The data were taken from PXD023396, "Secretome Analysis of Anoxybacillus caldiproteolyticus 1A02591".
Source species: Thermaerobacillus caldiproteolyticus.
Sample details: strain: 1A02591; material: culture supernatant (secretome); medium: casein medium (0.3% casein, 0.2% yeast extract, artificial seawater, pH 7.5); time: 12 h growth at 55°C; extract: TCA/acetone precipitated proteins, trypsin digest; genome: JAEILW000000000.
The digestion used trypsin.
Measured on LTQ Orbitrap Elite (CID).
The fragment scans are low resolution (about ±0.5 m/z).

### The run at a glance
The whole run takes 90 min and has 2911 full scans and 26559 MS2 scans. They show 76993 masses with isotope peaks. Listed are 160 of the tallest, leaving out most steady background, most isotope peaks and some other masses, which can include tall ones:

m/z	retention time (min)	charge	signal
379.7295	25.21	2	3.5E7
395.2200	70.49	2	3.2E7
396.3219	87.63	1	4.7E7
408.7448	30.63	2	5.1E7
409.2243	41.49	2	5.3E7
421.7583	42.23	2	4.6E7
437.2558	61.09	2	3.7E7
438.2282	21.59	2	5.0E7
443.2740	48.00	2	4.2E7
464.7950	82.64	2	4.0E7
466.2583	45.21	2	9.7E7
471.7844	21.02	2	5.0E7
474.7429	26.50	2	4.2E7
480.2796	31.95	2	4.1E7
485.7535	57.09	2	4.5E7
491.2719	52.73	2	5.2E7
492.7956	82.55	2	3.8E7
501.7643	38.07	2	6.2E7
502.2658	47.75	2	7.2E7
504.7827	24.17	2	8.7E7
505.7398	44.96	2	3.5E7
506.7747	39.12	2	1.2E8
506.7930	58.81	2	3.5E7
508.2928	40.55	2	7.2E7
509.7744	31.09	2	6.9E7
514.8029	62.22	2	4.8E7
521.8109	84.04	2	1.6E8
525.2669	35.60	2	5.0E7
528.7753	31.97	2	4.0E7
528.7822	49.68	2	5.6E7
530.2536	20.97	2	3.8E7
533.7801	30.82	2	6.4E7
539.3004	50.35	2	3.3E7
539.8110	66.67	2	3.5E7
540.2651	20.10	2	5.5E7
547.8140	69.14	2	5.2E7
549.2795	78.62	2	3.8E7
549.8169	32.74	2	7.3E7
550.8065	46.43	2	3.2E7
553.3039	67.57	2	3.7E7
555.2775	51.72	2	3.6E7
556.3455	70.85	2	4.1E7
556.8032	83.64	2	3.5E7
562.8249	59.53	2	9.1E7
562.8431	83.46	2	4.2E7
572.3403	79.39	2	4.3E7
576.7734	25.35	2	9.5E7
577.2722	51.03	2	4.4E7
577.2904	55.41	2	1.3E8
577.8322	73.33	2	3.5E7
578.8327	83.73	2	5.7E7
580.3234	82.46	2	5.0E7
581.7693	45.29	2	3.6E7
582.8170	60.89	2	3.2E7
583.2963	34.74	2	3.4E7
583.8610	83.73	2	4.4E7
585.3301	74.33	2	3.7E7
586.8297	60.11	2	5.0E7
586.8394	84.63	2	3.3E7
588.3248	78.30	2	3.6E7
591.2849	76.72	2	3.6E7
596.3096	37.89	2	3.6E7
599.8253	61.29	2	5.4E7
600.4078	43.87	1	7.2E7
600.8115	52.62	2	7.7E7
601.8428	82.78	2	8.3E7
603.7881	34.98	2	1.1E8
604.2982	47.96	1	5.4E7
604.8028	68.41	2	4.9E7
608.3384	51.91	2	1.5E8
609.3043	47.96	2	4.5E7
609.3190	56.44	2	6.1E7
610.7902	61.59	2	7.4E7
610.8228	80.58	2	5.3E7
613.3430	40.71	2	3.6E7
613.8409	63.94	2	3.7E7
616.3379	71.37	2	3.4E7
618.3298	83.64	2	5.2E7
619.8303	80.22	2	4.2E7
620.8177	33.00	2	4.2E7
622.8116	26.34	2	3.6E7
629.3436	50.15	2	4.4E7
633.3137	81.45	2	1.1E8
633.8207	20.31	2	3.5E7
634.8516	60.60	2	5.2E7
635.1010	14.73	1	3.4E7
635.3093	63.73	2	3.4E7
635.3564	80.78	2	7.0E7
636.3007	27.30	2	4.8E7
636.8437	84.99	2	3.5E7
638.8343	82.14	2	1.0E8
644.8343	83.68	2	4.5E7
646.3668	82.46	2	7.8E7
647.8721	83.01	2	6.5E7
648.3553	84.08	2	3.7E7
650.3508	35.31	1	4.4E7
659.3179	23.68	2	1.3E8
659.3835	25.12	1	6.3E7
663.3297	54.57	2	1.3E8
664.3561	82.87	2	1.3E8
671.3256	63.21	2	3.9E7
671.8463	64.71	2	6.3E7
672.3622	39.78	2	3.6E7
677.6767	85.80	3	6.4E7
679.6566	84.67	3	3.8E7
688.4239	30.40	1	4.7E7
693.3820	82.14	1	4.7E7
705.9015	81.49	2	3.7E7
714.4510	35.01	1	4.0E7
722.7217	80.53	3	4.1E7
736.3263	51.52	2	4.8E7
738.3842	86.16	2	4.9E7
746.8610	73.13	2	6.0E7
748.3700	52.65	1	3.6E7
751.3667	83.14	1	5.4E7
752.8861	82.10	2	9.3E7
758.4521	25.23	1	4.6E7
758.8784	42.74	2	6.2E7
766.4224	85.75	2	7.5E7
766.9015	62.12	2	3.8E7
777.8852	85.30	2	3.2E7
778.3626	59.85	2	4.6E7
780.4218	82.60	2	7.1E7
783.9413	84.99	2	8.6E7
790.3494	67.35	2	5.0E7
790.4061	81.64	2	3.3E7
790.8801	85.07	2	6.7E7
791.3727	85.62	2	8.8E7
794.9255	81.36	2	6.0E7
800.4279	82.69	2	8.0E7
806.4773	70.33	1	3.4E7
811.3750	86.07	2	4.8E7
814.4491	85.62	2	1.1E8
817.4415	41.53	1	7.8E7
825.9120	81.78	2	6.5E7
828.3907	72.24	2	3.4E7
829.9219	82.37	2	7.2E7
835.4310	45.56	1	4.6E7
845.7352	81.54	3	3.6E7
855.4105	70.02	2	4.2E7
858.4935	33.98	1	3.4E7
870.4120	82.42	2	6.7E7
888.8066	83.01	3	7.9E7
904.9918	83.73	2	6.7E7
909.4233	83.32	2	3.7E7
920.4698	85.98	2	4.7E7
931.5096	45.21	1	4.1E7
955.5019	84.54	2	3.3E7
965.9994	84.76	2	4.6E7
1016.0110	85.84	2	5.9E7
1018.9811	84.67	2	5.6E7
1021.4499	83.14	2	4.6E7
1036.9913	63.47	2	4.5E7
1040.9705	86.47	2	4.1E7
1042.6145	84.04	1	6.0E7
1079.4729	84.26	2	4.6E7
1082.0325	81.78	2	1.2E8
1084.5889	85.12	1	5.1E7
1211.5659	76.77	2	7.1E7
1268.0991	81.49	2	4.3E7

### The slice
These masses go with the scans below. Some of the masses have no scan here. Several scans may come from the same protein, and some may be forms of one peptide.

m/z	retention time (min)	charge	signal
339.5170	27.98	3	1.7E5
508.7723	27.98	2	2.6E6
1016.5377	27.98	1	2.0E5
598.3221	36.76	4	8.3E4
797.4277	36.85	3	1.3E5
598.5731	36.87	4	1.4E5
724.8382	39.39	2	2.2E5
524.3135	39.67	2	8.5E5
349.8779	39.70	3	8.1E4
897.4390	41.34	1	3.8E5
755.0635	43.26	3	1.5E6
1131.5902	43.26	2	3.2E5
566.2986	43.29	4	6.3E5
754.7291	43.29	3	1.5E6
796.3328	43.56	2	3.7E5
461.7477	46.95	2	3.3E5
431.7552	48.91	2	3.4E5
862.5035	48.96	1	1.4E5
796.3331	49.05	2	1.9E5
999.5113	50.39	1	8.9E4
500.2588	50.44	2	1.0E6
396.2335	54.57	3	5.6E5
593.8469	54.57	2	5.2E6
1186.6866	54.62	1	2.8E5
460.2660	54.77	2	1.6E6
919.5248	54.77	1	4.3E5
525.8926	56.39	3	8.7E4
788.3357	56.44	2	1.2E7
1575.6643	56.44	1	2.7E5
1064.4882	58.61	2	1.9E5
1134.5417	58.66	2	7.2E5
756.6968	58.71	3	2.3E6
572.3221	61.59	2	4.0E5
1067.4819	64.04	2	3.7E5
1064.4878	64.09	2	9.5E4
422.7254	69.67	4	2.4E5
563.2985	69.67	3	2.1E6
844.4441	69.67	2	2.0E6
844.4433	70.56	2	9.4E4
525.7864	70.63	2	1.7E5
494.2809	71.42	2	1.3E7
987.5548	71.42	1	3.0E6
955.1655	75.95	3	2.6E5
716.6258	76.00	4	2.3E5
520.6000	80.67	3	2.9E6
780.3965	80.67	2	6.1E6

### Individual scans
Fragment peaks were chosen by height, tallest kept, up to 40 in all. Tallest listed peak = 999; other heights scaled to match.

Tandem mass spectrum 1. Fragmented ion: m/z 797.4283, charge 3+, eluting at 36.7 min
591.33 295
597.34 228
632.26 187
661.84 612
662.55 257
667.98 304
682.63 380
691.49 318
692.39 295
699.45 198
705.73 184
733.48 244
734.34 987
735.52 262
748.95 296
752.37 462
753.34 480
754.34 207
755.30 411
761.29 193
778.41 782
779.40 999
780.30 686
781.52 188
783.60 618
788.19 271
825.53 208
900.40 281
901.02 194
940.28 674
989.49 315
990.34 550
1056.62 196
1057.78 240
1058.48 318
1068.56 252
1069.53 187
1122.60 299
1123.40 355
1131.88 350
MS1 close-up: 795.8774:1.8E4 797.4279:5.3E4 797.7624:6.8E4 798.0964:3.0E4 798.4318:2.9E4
Likeliest peptide: KGNIVVVDKDEHPRPDTTLEK - 0.99
Assignments: y5 591.33, y10++ 597.34, y11++ 661.84, b12++ 667.98, b20+++ or y20-H2O+++ 748.95, y13++ 783.60, b8 825.53, b16++ 900.40, y16++ 940.28, y17++ 989.49, y9 1056.62, b19++ 1058.48, b10 1068.56, b10 isotope 1069.53, b20++ or y20-H2O++ 1122.60, y20++ 1131.88

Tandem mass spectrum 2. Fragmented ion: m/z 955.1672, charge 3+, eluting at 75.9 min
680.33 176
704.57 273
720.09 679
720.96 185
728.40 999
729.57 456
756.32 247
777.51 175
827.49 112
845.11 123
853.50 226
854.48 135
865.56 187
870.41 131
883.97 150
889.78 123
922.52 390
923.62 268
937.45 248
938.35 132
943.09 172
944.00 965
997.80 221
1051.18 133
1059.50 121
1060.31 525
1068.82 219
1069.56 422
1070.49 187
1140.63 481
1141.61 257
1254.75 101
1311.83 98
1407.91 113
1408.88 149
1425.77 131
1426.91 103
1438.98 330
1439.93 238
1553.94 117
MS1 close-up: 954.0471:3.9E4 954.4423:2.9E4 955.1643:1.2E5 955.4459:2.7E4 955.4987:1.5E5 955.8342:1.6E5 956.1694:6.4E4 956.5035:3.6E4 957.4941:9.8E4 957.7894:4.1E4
Likeliest peptide: QLELDRDKVNVN[Deamidated]GGAIAFGHPLGASGAR - 0.85
Assignments: y16++ 720.09, y8 728.40, y8 isotope 729.57, y17++ 777.51, b16-H2O++ or b7-NH3 853.50, y9 865.56, b7 870.41, y19++ 883.97, y10 922.52, y10 isotope 923.62, y21++ 997.80, b20++ 1068.82, y11 1069.56, y11 isotope 1070.49, y12 1140.63, y12 isotope 1141.61, y26++ 1311.83, b12 1425.77, b12 isotope 1426.91, y16 1438.98, y16 isotope 1439.93, y17 1553.94

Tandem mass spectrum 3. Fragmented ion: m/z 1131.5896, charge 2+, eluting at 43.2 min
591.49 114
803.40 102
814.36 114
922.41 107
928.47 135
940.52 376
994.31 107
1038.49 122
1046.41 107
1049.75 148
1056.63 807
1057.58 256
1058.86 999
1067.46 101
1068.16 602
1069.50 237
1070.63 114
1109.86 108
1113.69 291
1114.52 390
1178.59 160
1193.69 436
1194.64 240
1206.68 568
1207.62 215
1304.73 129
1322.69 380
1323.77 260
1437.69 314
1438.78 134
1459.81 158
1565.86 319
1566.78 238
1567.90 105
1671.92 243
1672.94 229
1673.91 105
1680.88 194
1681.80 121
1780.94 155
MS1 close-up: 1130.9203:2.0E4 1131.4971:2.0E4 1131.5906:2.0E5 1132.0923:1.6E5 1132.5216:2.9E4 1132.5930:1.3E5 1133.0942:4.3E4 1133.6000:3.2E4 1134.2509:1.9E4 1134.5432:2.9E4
Compared with scan 1, the neutral mass is about 128.10 Da lighter. The peaks in common include that scan's y5 and y9. Moved by the same mass, divided by the ion's charge: scan 1's b10 to 940.52 (b9 here), b19++ to 994.31 (b18++ here).
Likeliest peptide: GNIVVVDKDEHPRPDTTLEK - 0.99
Assignments: y5 591.49, y7 803.40, b9-H2O 922.41, b9 940.52, b18++ 994.31, y18++ 1046.41, y9 1056.63, y9 isotope 1057.58, b19++ 1058.86, b10 1069.50, b10 isotope 1070.63, y10 1193.69, y10 isotope 1194.64, b11 1206.68, b11 isotope 1207.62, y11-H2O 1304.73, y11 1322.69, y11 isotope 1323.77, y12 1437.69, y12 isotope 1438.78, b13 1459.81, y13 1565.86, y13 isotope 1566.78, b15 1671.92, b15 isotope 1672.94, y14 1680.88, y14 isotope 1681.80

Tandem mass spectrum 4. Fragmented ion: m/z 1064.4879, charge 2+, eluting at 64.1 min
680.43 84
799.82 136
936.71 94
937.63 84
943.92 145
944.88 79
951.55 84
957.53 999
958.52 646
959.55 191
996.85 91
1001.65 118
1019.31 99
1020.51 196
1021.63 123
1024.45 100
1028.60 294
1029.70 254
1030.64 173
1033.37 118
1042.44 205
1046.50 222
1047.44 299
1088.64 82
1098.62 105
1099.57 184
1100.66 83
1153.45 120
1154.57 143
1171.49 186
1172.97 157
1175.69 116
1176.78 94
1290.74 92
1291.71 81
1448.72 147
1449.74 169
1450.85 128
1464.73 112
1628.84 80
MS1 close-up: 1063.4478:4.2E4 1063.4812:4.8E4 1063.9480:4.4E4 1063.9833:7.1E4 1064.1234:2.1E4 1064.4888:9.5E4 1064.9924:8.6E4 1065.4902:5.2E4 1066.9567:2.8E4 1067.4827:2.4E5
Likeliest peptide: LQQM[Oxidation]YGTDSMPQTAENVAK - 0.90
Assignments: b5 680.43, y17++ 943.92, y9 957.53, y9 isotope 958.52, y10 1088.64, b10-H2O 1153.45, b10-NH3 1154.57, b10 1171.49, y11 1175.69, y11 isotope 1176.78, y12 1290.74, y12 isotope 1291.71, y14 1448.72

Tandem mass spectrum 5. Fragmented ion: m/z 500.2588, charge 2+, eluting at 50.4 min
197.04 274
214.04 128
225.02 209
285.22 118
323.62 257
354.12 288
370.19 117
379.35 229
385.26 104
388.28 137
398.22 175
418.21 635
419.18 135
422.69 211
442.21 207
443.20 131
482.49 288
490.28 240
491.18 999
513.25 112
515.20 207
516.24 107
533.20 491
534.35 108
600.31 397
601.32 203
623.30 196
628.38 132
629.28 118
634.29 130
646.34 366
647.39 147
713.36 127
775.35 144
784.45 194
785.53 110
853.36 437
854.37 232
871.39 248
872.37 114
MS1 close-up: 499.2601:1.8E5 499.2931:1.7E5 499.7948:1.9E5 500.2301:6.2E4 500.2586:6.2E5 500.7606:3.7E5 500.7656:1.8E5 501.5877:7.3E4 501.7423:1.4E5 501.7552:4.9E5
Likeliest peptide: [Gln->pyro-Glu]-QLELDRDK - 0.99
Assignments: a2 197.04, b2 225.02, y5++ 323.62, b3 354.12, y6++ 388.28, y3 418.21, y3 isotope 419.18, precursor-H2O++ 491.18, y4-H2O 515.20, y4 533.20, y4 isotope 534.35, y5 646.34, y5 isotope 647.39, y6 775.35, b7 853.36, b7 isotope 854.37, y7-NH3 871.39, y7-NH3 isotope 872.37

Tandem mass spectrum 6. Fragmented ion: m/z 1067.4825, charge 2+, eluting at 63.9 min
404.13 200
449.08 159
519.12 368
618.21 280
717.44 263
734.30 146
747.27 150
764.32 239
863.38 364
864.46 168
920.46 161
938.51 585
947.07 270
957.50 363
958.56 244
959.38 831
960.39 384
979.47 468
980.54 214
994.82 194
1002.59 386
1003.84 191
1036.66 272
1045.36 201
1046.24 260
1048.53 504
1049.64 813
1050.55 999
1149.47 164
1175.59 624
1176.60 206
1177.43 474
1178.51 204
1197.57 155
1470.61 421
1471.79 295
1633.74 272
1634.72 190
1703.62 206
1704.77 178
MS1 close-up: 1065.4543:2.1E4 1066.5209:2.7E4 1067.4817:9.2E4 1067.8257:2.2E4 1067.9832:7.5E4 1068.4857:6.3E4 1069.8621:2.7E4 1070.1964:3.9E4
Likeliest peptide: LQQMYGTDSMPQTAENVAK with a sodium ion in place of a proton (+21.982 Da) (unlocalised) - 0.40
Assignments: y17++ 947.07, y9 957.50, y9 isotope 958.56, b8 959.38, b8 isotope 960.39, a10 1149.47, y11 1175.59, y11 isotope 1176.60, b10 1177.43, b10 isotope 1178.51, y14 1470.61, y14 isotope 1471.79, y15 1633.74, y15 isotope 1634.72, b15 1703.62, b15 isotope 1704.77

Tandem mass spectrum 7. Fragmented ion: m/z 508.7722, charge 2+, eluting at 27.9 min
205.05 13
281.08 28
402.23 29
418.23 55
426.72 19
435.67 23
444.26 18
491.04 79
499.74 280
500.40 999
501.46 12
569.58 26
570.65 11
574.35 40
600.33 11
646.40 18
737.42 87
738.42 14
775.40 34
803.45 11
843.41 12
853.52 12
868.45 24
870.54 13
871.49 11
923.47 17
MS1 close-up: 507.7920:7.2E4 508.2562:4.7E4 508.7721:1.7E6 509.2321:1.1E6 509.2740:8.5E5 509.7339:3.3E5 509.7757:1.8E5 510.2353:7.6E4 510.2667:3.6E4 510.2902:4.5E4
Likeliest peptide: QLELDRDK - 0.99
Assignments: y3 418.23, precursor-H2O++ 499.74, b6-H2O 737.42, y6 775.40

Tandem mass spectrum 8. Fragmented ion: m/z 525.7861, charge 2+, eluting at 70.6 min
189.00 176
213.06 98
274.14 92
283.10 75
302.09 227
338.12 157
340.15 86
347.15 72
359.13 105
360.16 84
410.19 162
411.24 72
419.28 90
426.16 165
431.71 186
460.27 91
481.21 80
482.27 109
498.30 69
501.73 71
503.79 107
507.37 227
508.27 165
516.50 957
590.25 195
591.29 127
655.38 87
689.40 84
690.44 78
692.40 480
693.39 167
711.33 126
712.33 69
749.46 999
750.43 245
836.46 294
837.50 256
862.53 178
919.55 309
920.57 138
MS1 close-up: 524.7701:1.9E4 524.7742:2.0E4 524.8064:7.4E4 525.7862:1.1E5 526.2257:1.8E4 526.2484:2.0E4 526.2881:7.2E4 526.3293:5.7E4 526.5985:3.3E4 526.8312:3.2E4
Likeliest peptide: MGLGPIYATK - 0.99
Assignments: b2 189.00, a3 274.14, b3 302.09, y6++ 347.15, b4 359.13, y8++ 431.71, y9++ 460.27, y4 482.27, precursor-H2O++ 516.50, y6 692.40, y6 isotope 693.39, y7 749.46, y7 isotope 750.43, y8 862.53, y9 919.55, y9 isotope 920.57

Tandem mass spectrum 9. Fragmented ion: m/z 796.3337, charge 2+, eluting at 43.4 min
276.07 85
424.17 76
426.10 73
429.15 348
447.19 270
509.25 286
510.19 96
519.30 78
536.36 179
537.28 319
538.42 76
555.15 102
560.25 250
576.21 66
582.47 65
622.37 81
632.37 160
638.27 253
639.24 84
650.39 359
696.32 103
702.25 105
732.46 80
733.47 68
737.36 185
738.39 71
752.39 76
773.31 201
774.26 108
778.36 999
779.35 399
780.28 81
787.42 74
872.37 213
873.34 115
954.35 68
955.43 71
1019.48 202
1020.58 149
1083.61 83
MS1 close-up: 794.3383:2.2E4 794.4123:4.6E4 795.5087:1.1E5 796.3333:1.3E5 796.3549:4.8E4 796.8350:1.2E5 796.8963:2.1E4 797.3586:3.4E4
Likeliest peptide: EAQDEFAYESQM[Oxidation]K - 0.99
Assignments: y2-H2O 276.07, b4-H2O 426.10, y4 509.25, y4 isotope 510.19, b5-H2O 555.15, y10++ 632.37, y5 638.27, y5 isotope 639.24, y11++ 696.32, b6-H2O 702.25, b7-H2O 773.31, precursor-H2O++ 787.42, y7 872.37, y7 isotope 873.34, b8 954.35, y8 1019.48, y8 isotope 1020.58

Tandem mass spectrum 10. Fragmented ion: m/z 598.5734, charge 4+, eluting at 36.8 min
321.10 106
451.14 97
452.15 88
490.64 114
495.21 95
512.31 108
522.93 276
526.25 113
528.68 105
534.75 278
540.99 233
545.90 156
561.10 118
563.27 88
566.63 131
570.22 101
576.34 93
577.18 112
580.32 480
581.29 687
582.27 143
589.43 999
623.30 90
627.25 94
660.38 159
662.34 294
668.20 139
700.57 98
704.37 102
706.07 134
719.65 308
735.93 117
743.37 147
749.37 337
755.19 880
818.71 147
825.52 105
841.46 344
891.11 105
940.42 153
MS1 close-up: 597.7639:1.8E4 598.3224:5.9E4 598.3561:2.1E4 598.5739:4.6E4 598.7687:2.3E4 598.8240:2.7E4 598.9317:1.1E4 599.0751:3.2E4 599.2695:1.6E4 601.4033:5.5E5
Likeliest peptide: KGNIVVVDKDEHPRPDTTLEK via the M+1 peak - 0.99
Assignments: b5-NH3 495.21, b5 512.31, y13+++ 522.93, b10++ 534.75, y14+++ 561.10, y16+++ 627.25, b12++ or b18+++ 668.20, y12++ 719.65, y19+++ 735.93, y20+++ 755.19, b8 825.52, y16++ 940.42

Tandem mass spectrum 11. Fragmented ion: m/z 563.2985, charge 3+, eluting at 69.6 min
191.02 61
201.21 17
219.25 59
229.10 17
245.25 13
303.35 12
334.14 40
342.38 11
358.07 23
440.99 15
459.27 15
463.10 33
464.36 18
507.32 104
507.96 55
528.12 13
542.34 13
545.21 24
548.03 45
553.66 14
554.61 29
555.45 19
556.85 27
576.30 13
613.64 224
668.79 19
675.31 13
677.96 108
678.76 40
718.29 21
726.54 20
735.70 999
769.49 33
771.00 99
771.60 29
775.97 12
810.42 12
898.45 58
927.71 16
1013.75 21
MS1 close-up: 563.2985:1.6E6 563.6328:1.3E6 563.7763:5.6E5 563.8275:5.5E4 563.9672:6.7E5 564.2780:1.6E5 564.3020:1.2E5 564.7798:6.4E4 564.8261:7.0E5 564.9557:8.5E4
Likeliest peptide: FADELVPVVYHDRK - 0.99
Assignments: b2 219.25, b3 334.14, b4 463.10, y8++ 507.32, y9-H2O++ 548.03, y9++ 556.85, y10++ 613.64, y11++ 677.96, y5 718.29, y12++ 735.70, y13++ 771.00, y7-H2O 898.45, y8 1013.75

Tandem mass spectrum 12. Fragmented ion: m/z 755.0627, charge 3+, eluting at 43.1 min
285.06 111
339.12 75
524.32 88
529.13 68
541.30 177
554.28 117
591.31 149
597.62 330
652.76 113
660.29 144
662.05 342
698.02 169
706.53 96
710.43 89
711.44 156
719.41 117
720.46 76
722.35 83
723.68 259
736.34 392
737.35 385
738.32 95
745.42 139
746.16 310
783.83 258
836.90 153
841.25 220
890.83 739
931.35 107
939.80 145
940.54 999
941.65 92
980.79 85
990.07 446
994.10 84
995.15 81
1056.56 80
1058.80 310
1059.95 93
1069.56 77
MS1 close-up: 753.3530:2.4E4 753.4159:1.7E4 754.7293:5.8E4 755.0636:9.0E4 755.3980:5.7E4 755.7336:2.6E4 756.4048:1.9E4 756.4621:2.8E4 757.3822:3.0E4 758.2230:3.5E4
Likeliest peptide: GNIVVVDKDEHPRPDTTLEK via the M+1 peak - 0.99
Assignments: b3 285.06, y9++ 529.13, a6 554.28, y5 591.31, y10++ 597.62, b12++ or y11-H2O++ 652.76, y17+++ 660.29, y11++ 662.05, y18+++ 698.02, y6 706.53, y12-H2O++ 710.43, y12++ 719.41, y13++ 783.83, b15++ 836.90, y14++ 841.25, y15++ 890.83, y16++ 939.80, b9 940.54, b9 isotope 941.65, b18++ 994.10, y9 1056.56, b19++ 1058.80, b10 1069.56

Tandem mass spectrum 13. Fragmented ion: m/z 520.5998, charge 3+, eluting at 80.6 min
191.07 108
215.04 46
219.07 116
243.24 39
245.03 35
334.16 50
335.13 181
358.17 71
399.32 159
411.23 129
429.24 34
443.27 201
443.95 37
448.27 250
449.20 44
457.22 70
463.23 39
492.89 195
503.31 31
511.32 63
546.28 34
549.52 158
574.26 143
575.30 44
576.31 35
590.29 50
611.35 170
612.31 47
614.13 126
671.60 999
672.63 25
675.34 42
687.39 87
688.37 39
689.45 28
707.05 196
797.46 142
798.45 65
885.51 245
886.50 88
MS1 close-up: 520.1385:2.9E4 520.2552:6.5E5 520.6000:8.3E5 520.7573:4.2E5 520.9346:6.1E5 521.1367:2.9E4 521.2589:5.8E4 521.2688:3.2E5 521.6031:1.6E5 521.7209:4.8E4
Relative to scan 11, the neutral mass is about 128.10 Da lighter. The peaks in common include scan 11's b2, b3 and b4. Shifted by that mass, divided by the ion's charge: that scan's y5 to 590.29 (y4 here), y8 to 885.51 (y7 here), y8++ to 443.27 (y7++ here), y9++ to 492.89 (y8++ here), y10++ to 549.52 (y9++ here).
Likeliest peptide: FADELVPVVYHDR - 0.99
Assignments: a2 191.07, b2 219.07, b3 334.16, y7++ 443.27, y11+++ 448.27, b4 463.23, y8++ 492.89, y9++ 549.52, y4 590.29, y10++ 614.13, y11++ 671.60, b6 675.34, y12++ 707.05, y7 885.51, y7 isotope 886.50

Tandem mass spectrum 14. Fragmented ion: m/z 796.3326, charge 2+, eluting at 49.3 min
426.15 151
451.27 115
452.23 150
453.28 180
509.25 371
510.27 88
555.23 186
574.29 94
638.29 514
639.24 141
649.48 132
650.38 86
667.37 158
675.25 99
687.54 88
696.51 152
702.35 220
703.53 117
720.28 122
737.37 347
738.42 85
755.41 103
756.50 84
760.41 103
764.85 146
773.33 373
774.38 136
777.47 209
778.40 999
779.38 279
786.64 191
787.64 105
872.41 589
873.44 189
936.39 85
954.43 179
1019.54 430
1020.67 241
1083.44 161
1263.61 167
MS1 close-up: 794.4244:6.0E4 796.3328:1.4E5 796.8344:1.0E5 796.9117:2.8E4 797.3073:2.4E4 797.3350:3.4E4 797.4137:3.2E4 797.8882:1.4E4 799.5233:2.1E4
Same precursor as scan 9, but 6 min later. Shared peaks include that scan's b8, y4, y5, y7, y8 and y11++.
Likeliest peptide: EAQDEFAYESQM[Oxidation]K - 0.99
Assignments: b4-H2O 426.15, y4 509.25, b5-H2O 555.23, y5 638.29, y5 isotope 639.24, y11++ 696.51, b6-H2O 702.35, b6-H2O isotope 703.53, b6 720.28, b7-H2O 773.33, b7-H2O isotope 774.38, y7 872.41, y7 isotope 873.44, b8-H2O 936.39, b8 954.43, y8 1019.54, y8 isotope 1020.67, b9 1083.44, y10 1263.61

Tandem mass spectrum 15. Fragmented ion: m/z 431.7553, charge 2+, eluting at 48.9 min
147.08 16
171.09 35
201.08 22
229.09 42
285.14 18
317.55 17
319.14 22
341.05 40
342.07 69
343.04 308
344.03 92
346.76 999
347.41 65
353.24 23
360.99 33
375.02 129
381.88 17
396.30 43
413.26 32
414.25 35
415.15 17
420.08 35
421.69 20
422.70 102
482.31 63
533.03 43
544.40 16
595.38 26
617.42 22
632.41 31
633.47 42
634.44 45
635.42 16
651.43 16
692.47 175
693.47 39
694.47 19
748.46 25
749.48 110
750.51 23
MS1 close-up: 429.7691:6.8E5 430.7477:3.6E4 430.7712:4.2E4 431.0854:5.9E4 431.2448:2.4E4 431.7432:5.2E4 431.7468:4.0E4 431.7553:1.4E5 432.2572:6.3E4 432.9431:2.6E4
Against scan 8, the neutral mass is about 188.06 Da lighter. Shared peaks include scan 8's y4, y6, y6++ and y7. Moved by the same mass: scan 8's b4 to 171.09 (b2 here).
Likeliest peptide: LGPIYATK - 0.99
Assignments: b2 171.09, y3 319.14, y6++ 346.76, y7++ 375.02, precursor-H2O++ 422.70, y4 482.31, b5 544.40, y5 595.38, y6 692.47, y6 isotope 693.47, y7 749.48, y7 isotope 750.51

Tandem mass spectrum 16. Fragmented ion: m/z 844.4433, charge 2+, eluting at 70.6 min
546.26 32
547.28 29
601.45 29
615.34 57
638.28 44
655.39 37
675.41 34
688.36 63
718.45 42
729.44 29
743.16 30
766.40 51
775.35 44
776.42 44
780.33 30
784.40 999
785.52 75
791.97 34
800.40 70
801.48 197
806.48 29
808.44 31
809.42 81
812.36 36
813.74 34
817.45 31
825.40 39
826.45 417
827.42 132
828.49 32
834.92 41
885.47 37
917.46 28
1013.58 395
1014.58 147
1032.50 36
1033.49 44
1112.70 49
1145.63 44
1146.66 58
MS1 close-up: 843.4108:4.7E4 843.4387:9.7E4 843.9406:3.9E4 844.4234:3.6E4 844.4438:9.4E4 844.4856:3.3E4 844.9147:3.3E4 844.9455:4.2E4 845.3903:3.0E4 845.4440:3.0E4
Against scan 13, this peptide measures about 128.09 Da heavier. Shared peaks include scan 13's b6. Shifted by that mass: scan 13's y4 to 718.45 (y5 here), y7 to 1013.58 (y8 here).
Likeliest peptide: FADELVPVVYHDRK - 0.90
Assignments: b6 675.41, y5 718.45, y6-NH3 800.40, y6 817.45, y8 1013.58, y8 isotope 1014.58, y9 1112.70

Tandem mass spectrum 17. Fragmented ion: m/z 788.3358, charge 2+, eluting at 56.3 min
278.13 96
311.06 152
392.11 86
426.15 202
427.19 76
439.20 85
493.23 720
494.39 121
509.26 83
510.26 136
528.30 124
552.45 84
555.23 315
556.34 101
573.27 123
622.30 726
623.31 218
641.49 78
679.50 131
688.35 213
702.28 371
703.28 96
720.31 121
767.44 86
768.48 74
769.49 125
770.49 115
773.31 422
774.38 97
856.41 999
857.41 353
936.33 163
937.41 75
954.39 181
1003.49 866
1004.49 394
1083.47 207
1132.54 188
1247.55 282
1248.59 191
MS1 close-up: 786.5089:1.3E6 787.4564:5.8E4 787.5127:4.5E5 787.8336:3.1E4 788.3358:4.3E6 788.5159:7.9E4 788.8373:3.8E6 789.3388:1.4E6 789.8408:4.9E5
Against scan 14, this peptide measures about 15.99 Da lighter. Shared peaks include that scan's b6, b8 and b9. Moved by the same mass: that scan's y4 to 493.23, y5 to 622.30, y7 to 856.41, y8 to 1003.49, y10 to 1247.55.
Likeliest peptide: EAQDEFAYESQMK - 0.99
Assignments: y2 278.13, b3-H2O 311.06, b4-H2O 426.15, y4 493.23, y4 isotope 494.39, b5-H2O 555.23, b5-H2O isotope 556.34, b5 573.27, y5 622.30, y5 isotope 623.31, y11-H2O++ 679.50, y11++ 688.35, b6-H2O 702.28, b6 720.31, y6-H2O 767.44, b7-H2O 773.31, b7-H2O isotope 774.38, y7 856.41, y7 isotope 857.41, b8-H2O 936.33, b8 954.39, y8 1003.49, y8 isotope 1004.49, b9 1083.47, y9 1132.54, y10 1247.55, y10 isotope 1248.59

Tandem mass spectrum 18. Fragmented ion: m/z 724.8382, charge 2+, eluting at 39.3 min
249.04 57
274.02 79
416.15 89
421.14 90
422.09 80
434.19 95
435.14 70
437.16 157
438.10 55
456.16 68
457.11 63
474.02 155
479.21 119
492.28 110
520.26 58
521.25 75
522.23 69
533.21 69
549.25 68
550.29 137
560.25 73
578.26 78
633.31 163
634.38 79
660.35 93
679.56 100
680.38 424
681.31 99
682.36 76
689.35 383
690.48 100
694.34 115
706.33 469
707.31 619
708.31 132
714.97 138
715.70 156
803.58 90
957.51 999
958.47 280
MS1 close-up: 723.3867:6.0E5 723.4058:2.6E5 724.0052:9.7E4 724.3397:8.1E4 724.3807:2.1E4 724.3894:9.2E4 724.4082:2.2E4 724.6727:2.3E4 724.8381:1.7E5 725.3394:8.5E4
Likeliest peptide: GTDSMPQTAENVAK - 0.35
Assignments: b3 274.02, b5-H2O 474.02, y9++ 479.21, b5 492.28, y5 560.25, precursor-H2O++ 715.70, y9 957.51, y9 isotope 958.47

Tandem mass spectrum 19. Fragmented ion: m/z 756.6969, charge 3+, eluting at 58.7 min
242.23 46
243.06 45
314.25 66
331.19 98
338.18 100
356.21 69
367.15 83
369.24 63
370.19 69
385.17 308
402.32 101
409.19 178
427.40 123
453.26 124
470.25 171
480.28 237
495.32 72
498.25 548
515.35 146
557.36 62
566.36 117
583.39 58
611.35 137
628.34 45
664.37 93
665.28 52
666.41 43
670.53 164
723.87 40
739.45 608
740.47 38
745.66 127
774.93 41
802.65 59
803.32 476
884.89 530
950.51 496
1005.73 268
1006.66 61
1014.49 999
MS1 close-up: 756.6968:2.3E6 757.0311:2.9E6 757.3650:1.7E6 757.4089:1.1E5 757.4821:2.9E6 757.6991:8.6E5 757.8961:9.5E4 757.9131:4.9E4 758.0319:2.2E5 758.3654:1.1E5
Likeliest peptide: LQQMYGTDSMPQTAENVAKR - 0.90
Assignments: b2 242.23, y3-H2O 356.21, b3 370.19, y10++ 557.36, b5 664.37, b5 isotope 665.28, y18-H2O+++ 670.53, y13++ 723.87, y15++ 803.32, y16++ 884.89

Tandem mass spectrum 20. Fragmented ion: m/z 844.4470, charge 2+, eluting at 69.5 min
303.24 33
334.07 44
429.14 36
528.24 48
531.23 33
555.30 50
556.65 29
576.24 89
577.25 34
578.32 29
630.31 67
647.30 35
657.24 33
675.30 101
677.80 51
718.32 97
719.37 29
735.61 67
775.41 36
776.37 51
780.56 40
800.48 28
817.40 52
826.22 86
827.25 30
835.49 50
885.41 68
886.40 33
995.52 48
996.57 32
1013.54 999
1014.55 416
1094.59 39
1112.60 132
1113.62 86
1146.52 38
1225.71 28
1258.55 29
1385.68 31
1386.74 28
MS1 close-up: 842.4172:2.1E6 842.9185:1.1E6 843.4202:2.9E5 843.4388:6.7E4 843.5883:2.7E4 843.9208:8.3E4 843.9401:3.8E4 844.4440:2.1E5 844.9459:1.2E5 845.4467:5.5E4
The same neutral mass as scan 11, at another charge and at about the same time. Recurring here: scan 11's b3, y5, y8, y11++ and y12++.
Likeliest peptide: FADELVPVVYHDRK - 0.99
Assignments: y2 303.24, b3 334.07, y4 555.30, b5 576.24, b5 isotope 577.25, a6 647.30, b6-H2O 657.24, b6 675.30, y11++ 677.80, y5 718.32, y5 isotope 719.37, y12++ 735.61, y6 817.40, precursor-H2O++ 835.49, y8-H2O 995.52, y8 1013.54, y8 isotope 1014.55, y9-H2O 1094.59, y9 1112.60, y9 isotope 1113.62, y10 1225.71, b12 1385.68, b12 isotope 1386.74

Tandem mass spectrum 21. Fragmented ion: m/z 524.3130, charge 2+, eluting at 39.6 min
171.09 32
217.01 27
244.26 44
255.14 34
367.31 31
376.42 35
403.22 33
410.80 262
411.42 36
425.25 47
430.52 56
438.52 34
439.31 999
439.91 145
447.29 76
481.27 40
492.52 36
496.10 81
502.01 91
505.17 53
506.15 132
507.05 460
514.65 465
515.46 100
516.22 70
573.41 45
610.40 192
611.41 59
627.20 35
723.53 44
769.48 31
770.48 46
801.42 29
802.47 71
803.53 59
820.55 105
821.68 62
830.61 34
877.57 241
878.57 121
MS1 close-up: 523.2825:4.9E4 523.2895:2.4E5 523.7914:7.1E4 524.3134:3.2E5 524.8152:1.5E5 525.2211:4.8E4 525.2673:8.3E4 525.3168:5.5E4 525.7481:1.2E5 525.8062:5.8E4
Likeliest peptide: GLGPIYATKK - 0.99
Assignments: b2 171.09, y3 376.42, y7++ 410.80, y8++ 439.31, y4 447.29, y9++ 496.10, a6 573.41, y5 610.40, y5 isotope 611.41, y6 723.53, y7-H2O 802.47, y7 820.55, y7 isotope 821.68, y8 877.57, y8 isotope 878.57

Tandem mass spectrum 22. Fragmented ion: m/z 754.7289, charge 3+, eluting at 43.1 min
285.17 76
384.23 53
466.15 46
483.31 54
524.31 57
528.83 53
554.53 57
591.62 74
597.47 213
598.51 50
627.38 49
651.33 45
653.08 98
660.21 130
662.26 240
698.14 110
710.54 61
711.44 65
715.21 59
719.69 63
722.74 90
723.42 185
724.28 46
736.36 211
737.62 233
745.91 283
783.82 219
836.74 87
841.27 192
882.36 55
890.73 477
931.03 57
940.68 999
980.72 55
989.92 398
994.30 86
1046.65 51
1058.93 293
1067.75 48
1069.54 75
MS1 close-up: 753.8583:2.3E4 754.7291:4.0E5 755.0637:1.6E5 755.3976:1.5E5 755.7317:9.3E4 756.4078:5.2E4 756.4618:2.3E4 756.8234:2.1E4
The same neutral mass as scan 3, at another charge and at about the same time. Recurring here: scan 3's b9, b10, b18++ and b19++.
Likeliest peptide: GNIVVVDKDEHPRPDTTLEK - 0.99
Assignments: b3 285.17, b4 384.23, b5 483.31, y9++ 528.83, a6 554.53, y10++ 597.47, y17+++ 660.21, y11++ 662.26, y18+++ 698.14, y12-H2O++ 710.54, y12++ 719.69, y13++ 783.82, b15++ 836.74, y14++ 841.27, y15++ 890.73, y16-H2O++ 931.03, b9 940.68, y17-H2O++ 980.72, y17++ 989.92, b18++ 994.30, b19++ 1058.93, b10 1069.54

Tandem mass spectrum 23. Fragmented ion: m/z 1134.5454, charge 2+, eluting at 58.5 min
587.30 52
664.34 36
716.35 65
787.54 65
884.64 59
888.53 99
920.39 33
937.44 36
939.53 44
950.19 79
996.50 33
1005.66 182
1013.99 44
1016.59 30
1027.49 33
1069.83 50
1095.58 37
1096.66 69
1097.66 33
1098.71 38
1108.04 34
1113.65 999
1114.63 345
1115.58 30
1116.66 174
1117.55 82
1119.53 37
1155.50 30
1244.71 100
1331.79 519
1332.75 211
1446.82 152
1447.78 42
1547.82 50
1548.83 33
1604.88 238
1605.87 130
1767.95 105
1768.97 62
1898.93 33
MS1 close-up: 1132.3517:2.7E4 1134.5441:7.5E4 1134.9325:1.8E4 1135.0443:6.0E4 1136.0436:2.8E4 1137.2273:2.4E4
Likeliest peptide: LQQMYGTDSMPQTAENVAKR - 0.99
Assignments: y5 587.30, b5 664.34, y6 716.35, y7 787.54, y16++ 884.64, y8 888.53, b8-NH3 920.39, b8 937.44, y17++ 950.19, a9 996.50, y18++ 1013.99, y9 1016.59, y10-H2O 1095.58, y10-NH3 1096.66, y10-NH3 isotope 1097.66, y10 1113.65, y10 isotope 1114.63, b10 1155.50, y11 1244.71, y12 1331.79, y12 isotope 1332.75, y13 1446.82, y13 isotope 1447.78, y14 1547.82, y14 isotope 1548.83, y15 1604.88, y15 isotope 1605.87, y16 1767.95, y16 isotope 1768.97, y17 1898.93

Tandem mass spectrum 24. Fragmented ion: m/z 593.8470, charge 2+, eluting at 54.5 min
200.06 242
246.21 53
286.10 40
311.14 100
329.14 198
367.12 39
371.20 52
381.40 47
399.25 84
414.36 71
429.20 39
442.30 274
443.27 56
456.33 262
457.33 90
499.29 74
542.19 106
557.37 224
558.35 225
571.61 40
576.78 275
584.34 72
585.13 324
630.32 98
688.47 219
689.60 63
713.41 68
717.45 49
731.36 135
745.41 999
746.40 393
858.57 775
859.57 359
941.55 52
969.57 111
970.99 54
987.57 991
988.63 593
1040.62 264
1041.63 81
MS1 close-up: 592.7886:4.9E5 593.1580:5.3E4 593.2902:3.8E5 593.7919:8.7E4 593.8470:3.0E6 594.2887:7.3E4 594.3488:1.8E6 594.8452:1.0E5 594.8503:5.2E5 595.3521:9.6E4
Likeliest peptide: AKELGMTPLVK - 0.99
Assignments: b2 200.06, y2 246.21, b3-H2O 311.14, b3 329.14, a4 414.36, b4 442.30, b4 isotope 443.27, y4 456.33, y4 isotope 457.33, b5 499.29, y5 557.37, y10++ 558.35, precursor-H2O++ 585.13, b6 630.32, y6 688.47, y6 isotope 689.60, b7-H2O 713.41, b7 731.36, y7 745.41, y7 isotope 746.40, y8 858.57, y8 isotope 859.57, b9 941.55, y9-H2O 969.57, y9 987.57, y9 isotope 988.63, b10 1040.62, b10 isotope 1041.63

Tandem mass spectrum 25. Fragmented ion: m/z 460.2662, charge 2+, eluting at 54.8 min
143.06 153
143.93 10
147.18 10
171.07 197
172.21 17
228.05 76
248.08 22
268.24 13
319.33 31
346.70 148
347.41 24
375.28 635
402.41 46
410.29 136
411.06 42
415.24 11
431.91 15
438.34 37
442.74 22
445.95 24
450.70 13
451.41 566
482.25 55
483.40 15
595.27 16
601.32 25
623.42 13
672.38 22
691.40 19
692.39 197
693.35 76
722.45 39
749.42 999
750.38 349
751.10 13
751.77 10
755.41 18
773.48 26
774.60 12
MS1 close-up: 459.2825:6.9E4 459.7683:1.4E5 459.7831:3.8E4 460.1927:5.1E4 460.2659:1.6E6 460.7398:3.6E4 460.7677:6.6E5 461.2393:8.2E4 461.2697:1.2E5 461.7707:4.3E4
Compared with scan 15, this peptide measures about 57.02 Da heavier. The peaks in common include that scan's y3, y4, y6, y6++, y7 and y7++. Shifted by that mass: that scan's b2 to 228.05 (b3 here), b5 to 601.32 (b6 here).
Likeliest peptide: GLGPIYATK - 0.99
Assignments: a2 143.06, b2 171.07, b3 228.05, y2 248.08, y3 319.33, y6++ 346.70, y7++ 375.28, a5 410.29, b5 438.34, precursor-H2O++ 451.41, y4 482.25, y4 isotope 483.40, b6 601.32, b7 672.38, y6 692.39, y6 isotope 693.35, y7 749.42, y7 isotope 750.38, b8-H2O 755.41, b8 773.48, b8 isotope 774.60

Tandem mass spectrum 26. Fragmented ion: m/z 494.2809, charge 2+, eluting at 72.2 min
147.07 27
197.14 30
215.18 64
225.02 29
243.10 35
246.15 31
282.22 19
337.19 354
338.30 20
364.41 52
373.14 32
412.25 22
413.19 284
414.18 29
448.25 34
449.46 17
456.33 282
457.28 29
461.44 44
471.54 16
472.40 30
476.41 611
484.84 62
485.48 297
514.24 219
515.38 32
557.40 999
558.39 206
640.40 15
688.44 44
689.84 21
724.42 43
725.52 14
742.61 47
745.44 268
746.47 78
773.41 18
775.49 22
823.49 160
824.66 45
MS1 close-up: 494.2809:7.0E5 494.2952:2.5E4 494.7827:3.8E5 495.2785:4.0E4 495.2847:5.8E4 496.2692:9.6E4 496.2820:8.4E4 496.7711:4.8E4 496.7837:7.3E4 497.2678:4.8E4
Relative to scan 24, the neutral mass is about 199.13 Da lighter. Recurring here: scan 24's y2, y4, y5, y6 and y7. Moved by the same mass: scan 24's b4 to 243.10 (b2 here).
Likeliest peptide: ELGMTPLVK - 0.99
Assignments: y1 147.07, a2 215.18, b2 243.10, y2 246.15, b3-H2O 282.22, b4-H2O 413.19, b4-H2O isotope 414.18, y4 456.33, y4 isotope 457.28, precursor-H2O++ 485.48, b5-H2O 514.24, b5-H2O isotope 515.38, y5 557.40, y5 isotope 558.39, y6 688.44, b7-H2O 724.42, b7-H2O isotope 725.52, y7 745.44, y7 isotope 746.47, b8-H2O 823.49, b8-H2O isotope 824.66

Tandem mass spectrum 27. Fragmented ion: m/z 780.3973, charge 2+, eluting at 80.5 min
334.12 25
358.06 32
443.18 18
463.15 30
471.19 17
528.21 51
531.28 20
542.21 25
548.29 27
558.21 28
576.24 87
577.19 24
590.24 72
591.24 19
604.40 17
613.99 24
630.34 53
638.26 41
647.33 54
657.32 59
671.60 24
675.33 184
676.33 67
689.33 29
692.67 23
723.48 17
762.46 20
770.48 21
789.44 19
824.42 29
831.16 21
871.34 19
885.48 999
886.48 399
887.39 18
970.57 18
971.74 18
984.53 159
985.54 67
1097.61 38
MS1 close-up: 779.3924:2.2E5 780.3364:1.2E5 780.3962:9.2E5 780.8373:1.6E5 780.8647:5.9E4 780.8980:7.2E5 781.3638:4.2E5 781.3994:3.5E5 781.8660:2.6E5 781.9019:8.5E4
Same neutral mass as scan 13, at another charge and at about the same time. The peaks in common include scan 13's b3, b4, b6, y4, y7 and y10++.
Likeliest peptide: FADELVPVVYHDR - 0.99
Assignments: b3 334.12, b4 463.15, a5 548.29, b5-H2O 558.21, b5 576.24, b5 isotope 577.19, y4 590.24, y4 isotope 591.24, y10++ 613.99, a6 647.33, b6-H2O 657.32, b6 675.33, b6 isotope 676.33, y5 689.33, y6-H2O 770.48, y7 885.48, y7 isotope 886.48, b9 970.57, y8 984.53, y8 isotope 985.54, y9 1097.61

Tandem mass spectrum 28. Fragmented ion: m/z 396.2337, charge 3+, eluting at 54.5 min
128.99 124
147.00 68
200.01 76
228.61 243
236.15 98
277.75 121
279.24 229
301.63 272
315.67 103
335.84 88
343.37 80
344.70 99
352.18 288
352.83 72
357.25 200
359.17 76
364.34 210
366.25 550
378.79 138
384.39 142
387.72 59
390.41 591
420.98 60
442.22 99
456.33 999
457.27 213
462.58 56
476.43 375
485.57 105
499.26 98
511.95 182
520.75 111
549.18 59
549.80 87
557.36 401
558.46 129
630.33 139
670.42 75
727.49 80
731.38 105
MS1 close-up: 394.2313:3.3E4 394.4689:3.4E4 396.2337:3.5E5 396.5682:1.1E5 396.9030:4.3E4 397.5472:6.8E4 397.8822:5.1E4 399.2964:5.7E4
The same neutral mass as scan 24, at another charge and at about the same time. Recurring here: scan 24's b2, b4, b5, b6, b7, y4 and y5.
Likeliest peptide: AKELGMTPLVK - 0.99
Assignments: y1 147.00, b2 200.01, y5++ 279.24, b6++ 315.67, y6-H2O++ 335.84, y6++ 344.70, b7-H2O++ 357.25, y3 359.17, y7-H2O++ 364.34, b7++ 366.25, precursor-H2O+++ 390.41, y8-H2O++ 420.98, b4 442.22, y4 456.33, y4 isotope 457.27, b5 499.26, b10-H2O++ 511.95, b10++ 520.75, y5 557.36, b6 630.33, y6-H2O 670.42, b7 731.38

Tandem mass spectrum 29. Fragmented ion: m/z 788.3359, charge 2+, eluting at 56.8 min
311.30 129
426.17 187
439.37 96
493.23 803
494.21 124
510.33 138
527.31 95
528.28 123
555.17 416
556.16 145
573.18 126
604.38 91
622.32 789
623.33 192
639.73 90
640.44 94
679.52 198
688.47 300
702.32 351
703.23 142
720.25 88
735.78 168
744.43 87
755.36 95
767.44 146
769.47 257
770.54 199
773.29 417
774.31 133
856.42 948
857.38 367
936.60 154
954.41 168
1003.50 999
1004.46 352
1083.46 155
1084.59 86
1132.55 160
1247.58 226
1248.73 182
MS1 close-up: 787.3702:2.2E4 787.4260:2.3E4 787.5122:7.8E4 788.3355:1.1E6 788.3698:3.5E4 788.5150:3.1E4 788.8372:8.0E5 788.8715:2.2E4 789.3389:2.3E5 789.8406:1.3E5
Same precursor as scan 17. Shared peaks include scan 17's b9, y4, y5, y7, y8, y9, y10 and y11++.
Likeliest peptide: EAQDEFAYESQMK - 0.99
Assignments: b3-H2O 311.30, b4-H2O 426.17, y4 493.23, y4 isotope 494.21, b5-H2O 555.17, b5 573.18, y5-H2O 604.38, y5 622.32, y5 isotope 623.33, y11++ 688.47, b6-H2O 702.32, b6-H2O isotope 703.23, b6 720.25, y6-H2O 767.44, b7-H2O 773.29, y7 856.42, y7 isotope 857.38, b8 954.41, y8 1003.50, y8 isotope 1004.46, b9 1083.46, b9 isotope 1084.59, y9 1132.55, y10 1247.58, y10 isotope 1248.73

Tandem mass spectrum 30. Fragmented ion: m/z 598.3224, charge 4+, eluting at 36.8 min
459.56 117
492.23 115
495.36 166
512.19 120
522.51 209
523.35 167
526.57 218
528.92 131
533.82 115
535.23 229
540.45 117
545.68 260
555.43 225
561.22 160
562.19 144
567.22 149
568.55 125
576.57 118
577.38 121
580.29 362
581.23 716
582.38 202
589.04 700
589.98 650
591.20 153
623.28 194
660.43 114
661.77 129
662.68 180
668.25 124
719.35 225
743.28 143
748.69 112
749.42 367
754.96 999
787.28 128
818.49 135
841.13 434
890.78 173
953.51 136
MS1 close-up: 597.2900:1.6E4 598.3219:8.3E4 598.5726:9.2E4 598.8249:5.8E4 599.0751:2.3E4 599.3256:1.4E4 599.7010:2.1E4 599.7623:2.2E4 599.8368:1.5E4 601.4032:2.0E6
Compared with scan 22, this peptide measures about 128.10 Da heavier. Recurring here: that scan's y9++, y11++, y12++, y14++ and y15++. Moved by the same mass: scan 22's b4 to 512.19 (b5 here).
Likeliest peptide: KGNIVVVDKDEHPRPDTTLEK - 0.99
Assignments: b5 512.19, y9++ 528.92, y11++ 661.77, b12++ or b18+++ 668.25, y12++ 719.35, y20+++ 754.96, y14++ 841.13, y15++ 890.78, b9 953.51

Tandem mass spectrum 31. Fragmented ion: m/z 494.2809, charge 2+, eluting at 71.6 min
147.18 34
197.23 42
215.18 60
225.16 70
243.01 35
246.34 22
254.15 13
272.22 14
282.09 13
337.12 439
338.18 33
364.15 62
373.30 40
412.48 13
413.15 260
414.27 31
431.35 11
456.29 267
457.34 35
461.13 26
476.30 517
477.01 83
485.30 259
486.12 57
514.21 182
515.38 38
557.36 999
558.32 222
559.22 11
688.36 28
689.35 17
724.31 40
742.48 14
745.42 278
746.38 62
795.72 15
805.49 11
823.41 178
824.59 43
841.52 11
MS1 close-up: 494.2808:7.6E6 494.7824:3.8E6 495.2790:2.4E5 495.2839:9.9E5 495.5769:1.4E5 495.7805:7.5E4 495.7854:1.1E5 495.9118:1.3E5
Same precursor as scan 26. The peaks in common include scan 26's b2, y1, y2, y4, y5, y6 and y7.
Likeliest peptide: ELGMTPLVK - 0.99
Assignments: y1 147.18, a2 215.18, b2-H2O 225.16, b2 243.01, y2 246.34, b3-H2O 282.09, y7++ 373.30, b4-H2O 413.15, b4-H2O isotope 414.27, y4 456.29, y4 isotope 457.34, precursor-H2O++ 485.30, b5-H2O 514.21, b5-H2O isotope 515.38, y5 557.36, y5 isotope 558.32, y6 688.36, b7-H2O 724.31, y7 745.42, y7 isotope 746.38, b8-H2O 823.41, b8-H2O isotope 824.59

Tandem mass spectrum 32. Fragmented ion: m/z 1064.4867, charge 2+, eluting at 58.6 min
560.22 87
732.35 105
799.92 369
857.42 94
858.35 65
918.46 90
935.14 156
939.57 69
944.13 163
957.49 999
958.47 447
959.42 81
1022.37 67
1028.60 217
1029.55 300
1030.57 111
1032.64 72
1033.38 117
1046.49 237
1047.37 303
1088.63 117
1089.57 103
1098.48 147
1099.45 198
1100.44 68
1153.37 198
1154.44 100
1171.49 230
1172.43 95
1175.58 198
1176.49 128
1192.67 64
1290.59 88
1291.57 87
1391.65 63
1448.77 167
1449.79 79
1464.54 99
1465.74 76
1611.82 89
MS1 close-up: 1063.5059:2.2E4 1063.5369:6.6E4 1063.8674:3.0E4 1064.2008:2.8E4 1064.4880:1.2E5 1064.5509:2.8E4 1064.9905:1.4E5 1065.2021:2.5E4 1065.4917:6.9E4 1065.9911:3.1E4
The same precursor as scan 4, but 6 min earlier. Recurring here: that scan's b10, y9, y10, y11, y12, y14 and y17++.
Likeliest peptide: LQQM[Oxidation]YGTDSMPQTAENVAK - 0.99
Assignments: y5 560.22, y7 732.35, y17-H2O++ 935.14, y9-H2O 939.57, y17++ 944.13, y9 957.49, y9 isotope 958.47, b9-H2O 1022.37, y10 1088.63, y10 isotope 1089.57, b10 1171.49, b10 isotope 1172.43, y11 1175.58, y11 isotope 1176.49, y12 1290.59, y12 isotope 1291.57, y13 1391.65, y14 1448.77, y14 isotope 1449.79, y15 1611.82

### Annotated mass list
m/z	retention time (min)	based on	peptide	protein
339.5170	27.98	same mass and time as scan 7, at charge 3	QLELDRDK	acetyl-CoA C-acyltransferase (A0A7V9Z701)
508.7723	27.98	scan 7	QLELDRDK	acetyl-CoA C-acyltransferase (A0A7V9Z701)
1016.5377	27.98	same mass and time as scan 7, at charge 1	QLELDRDK	acetyl-CoA C-acyltransferase (A0A7V9Z701)
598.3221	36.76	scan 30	KGNIVVVDKDEHPRPDTTLEK	acetyl-CoA C-acyltransferase (A0A7V9Z701)
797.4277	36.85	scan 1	KGNIVVVDKDEHPRPDTTLEK	acetyl-CoA C-acyltransferase (A0A7V9Z701)
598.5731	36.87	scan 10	KGNIVVVDKDEHPRPDTTLEK via the M+1 peak	acetyl-CoA C-acyltransferase (A0A7V9Z701)
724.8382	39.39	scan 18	GTDSMPQTAENVAK (only a guess)	acetyl-CoA C-acyltransferase (A0A7V9Z701), if the peptide is right
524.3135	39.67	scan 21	GLGPIYATKK	acetyl-CoA C-acyltransferase (A0A7V9Z701)
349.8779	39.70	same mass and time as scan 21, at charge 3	GLGPIYATKK	acetyl-CoA C-acyltransferase (A0A7V9Z701)
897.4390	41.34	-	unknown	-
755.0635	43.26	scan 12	GNIVVVDKDEHPRPDTTLEK via the M+1 peak	acetyl-CoA C-acyltransferase (A0A7V9Z701)
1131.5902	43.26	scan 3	GNIVVVDKDEHPRPDTTLEK	acetyl-CoA C-acyltransferase (A0A7V9Z701)
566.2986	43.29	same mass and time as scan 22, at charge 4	GNIVVVDKDEHPRPDTTLEK	acetyl-CoA C-acyltransferase (A0A7V9Z701)
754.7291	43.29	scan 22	GNIVVVDKDEHPRPDTTLEK	acetyl-CoA C-acyltransferase (A0A7V9Z701)
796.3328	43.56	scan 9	EAQDEFAYESQM[Oxidation]K	acetyl-CoA C-acyltransferase (A0A7V9Z701)
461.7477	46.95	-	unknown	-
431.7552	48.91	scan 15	LGPIYATK	acetyl-CoA C-acyltransferase (A0A7V9Z701)
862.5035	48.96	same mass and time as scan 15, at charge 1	LGPIYATK	acetyl-CoA C-acyltransferase (A0A7V9Z701)
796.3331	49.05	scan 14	EAQDEFAYESQM[Oxidation]K	acetyl-CoA C-acyltransferase (A0A7V9Z701)
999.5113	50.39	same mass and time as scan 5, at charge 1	[Gln->pyro-Glu]-QLELDRDK	acetyl-CoA C-acyltransferase (A0A7V9Z701)
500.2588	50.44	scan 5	[Gln->pyro-Glu]-QLELDRDK	acetyl-CoA C-acyltransferase (A0A7V9Z701)
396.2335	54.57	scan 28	AKELGMTPLVK	acetyl-CoA C-acyltransferase (A0A7V9Z701)
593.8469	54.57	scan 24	AKELGMTPLVK	acetyl-CoA C-acyltransferase (A0A7V9Z701)
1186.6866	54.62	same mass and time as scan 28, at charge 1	AKELGMTPLVK	acetyl-CoA C-acyltransferase (A0A7V9Z701)
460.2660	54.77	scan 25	GLGPIYATK	acetyl-CoA C-acyltransferase (A0A7V9Z701)
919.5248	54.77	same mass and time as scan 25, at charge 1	GLGPIYATK	acetyl-CoA C-acyltransferase (A0A7V9Z701)
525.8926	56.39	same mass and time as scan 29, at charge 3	EAQDEFAYESQMK	acetyl-CoA C-acyltransferase (A0A7V9Z701)
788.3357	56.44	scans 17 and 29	EAQDEFAYESQMK	acetyl-CoA C-acyltransferase (A0A7V9Z701)
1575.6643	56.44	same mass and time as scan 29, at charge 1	EAQDEFAYESQMK	acetyl-CoA C-acyltransferase (A0A7V9Z701)
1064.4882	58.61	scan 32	LQQM[Oxidation]YGTDSMPQTAENVAK	acetyl-CoA C-acyltransferase (A0A7V9Z701)
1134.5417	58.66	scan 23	LQQMYGTDSMPQTAENVAKR	acetyl-CoA C-acyltransferase (A0A7V9Z701)
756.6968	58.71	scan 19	LQQMYGTDSMPQTAENVAKR	acetyl-CoA C-acyltransferase (A0A7V9Z701)
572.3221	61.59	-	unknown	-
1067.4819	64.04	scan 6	LQQMYGTDSMPQTAENVAK with a sodium ion in place of a proton (+21.982 Da) (unlocalised) (only a guess)	acetyl-CoA C-acyltransferase (A0A7V9Z701), if the peptide is right
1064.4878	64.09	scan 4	LQQM[Oxidation]YGTDSMPQTAENVAK	acetyl-CoA C-acyltransferase (A0A7V9Z701)
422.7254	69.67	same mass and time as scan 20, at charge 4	FADELVPVVYHDRK	acetyl-CoA C-acyltransferase (A0A7V9Z701)
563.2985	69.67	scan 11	FADELVPVVYHDRK	acetyl-CoA C-acyltransferase (A0A7V9Z701)
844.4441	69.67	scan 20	FADELVPVVYHDRK	acetyl-CoA C-acyltransferase (A0A7V9Z701)
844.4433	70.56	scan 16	FADELVPVVYHDRK	acetyl-CoA C-acyltransferase (A0A7V9Z701)
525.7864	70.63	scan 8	MGLGPIYATK	acetyl-CoA C-acyltransferase (A0A7V9Z701)
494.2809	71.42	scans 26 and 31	ELGMTPLVK	acetyl-CoA C-acyltransferase (A0A7V9Z701)
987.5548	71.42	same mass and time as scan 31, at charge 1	ELGMTPLVK	acetyl-CoA C-acyltransferase (A0A7V9Z701)
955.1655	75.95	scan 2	QLELDRDKVNVN[Deamidated]GGAIAFGHPLGASGAR	acetyl-CoA C-acyltransferase (A0A7V9Z701)
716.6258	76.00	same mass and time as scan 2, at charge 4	QLELDRDKVNVN[Deamidated]GGAIAFGHPLGASGAR	acetyl-CoA C-acyltransferase (A0A7V9Z701)
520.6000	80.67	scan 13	FADELVPVVYHDR	acetyl-CoA C-acyltransferase (A0A7V9Z701)
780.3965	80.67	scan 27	FADELVPVVYHDR	acetyl-CoA C-acyltransferase (A0A7V9Z701)

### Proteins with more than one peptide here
- Scans 1, 2, 3, 4, 5, 7, 8, 9, 10, 11, 12, 13, 14, 15, 16, 17, 19, 20, 21, 22, 23, 24, 25, 26, 27, 28, 29, 30, 31 and 32: 15 peptides of acetyl-CoA C-acyltransferase (HNR31_001949, A0A7V9Z701, Thermaerobacillus caldiproteolyticus). These scans cover residues 155-174, 180-192, 202-235, 271-281, 295-305 and 336-363 of its 401 residues. Scans 6 and 18 may belong here too.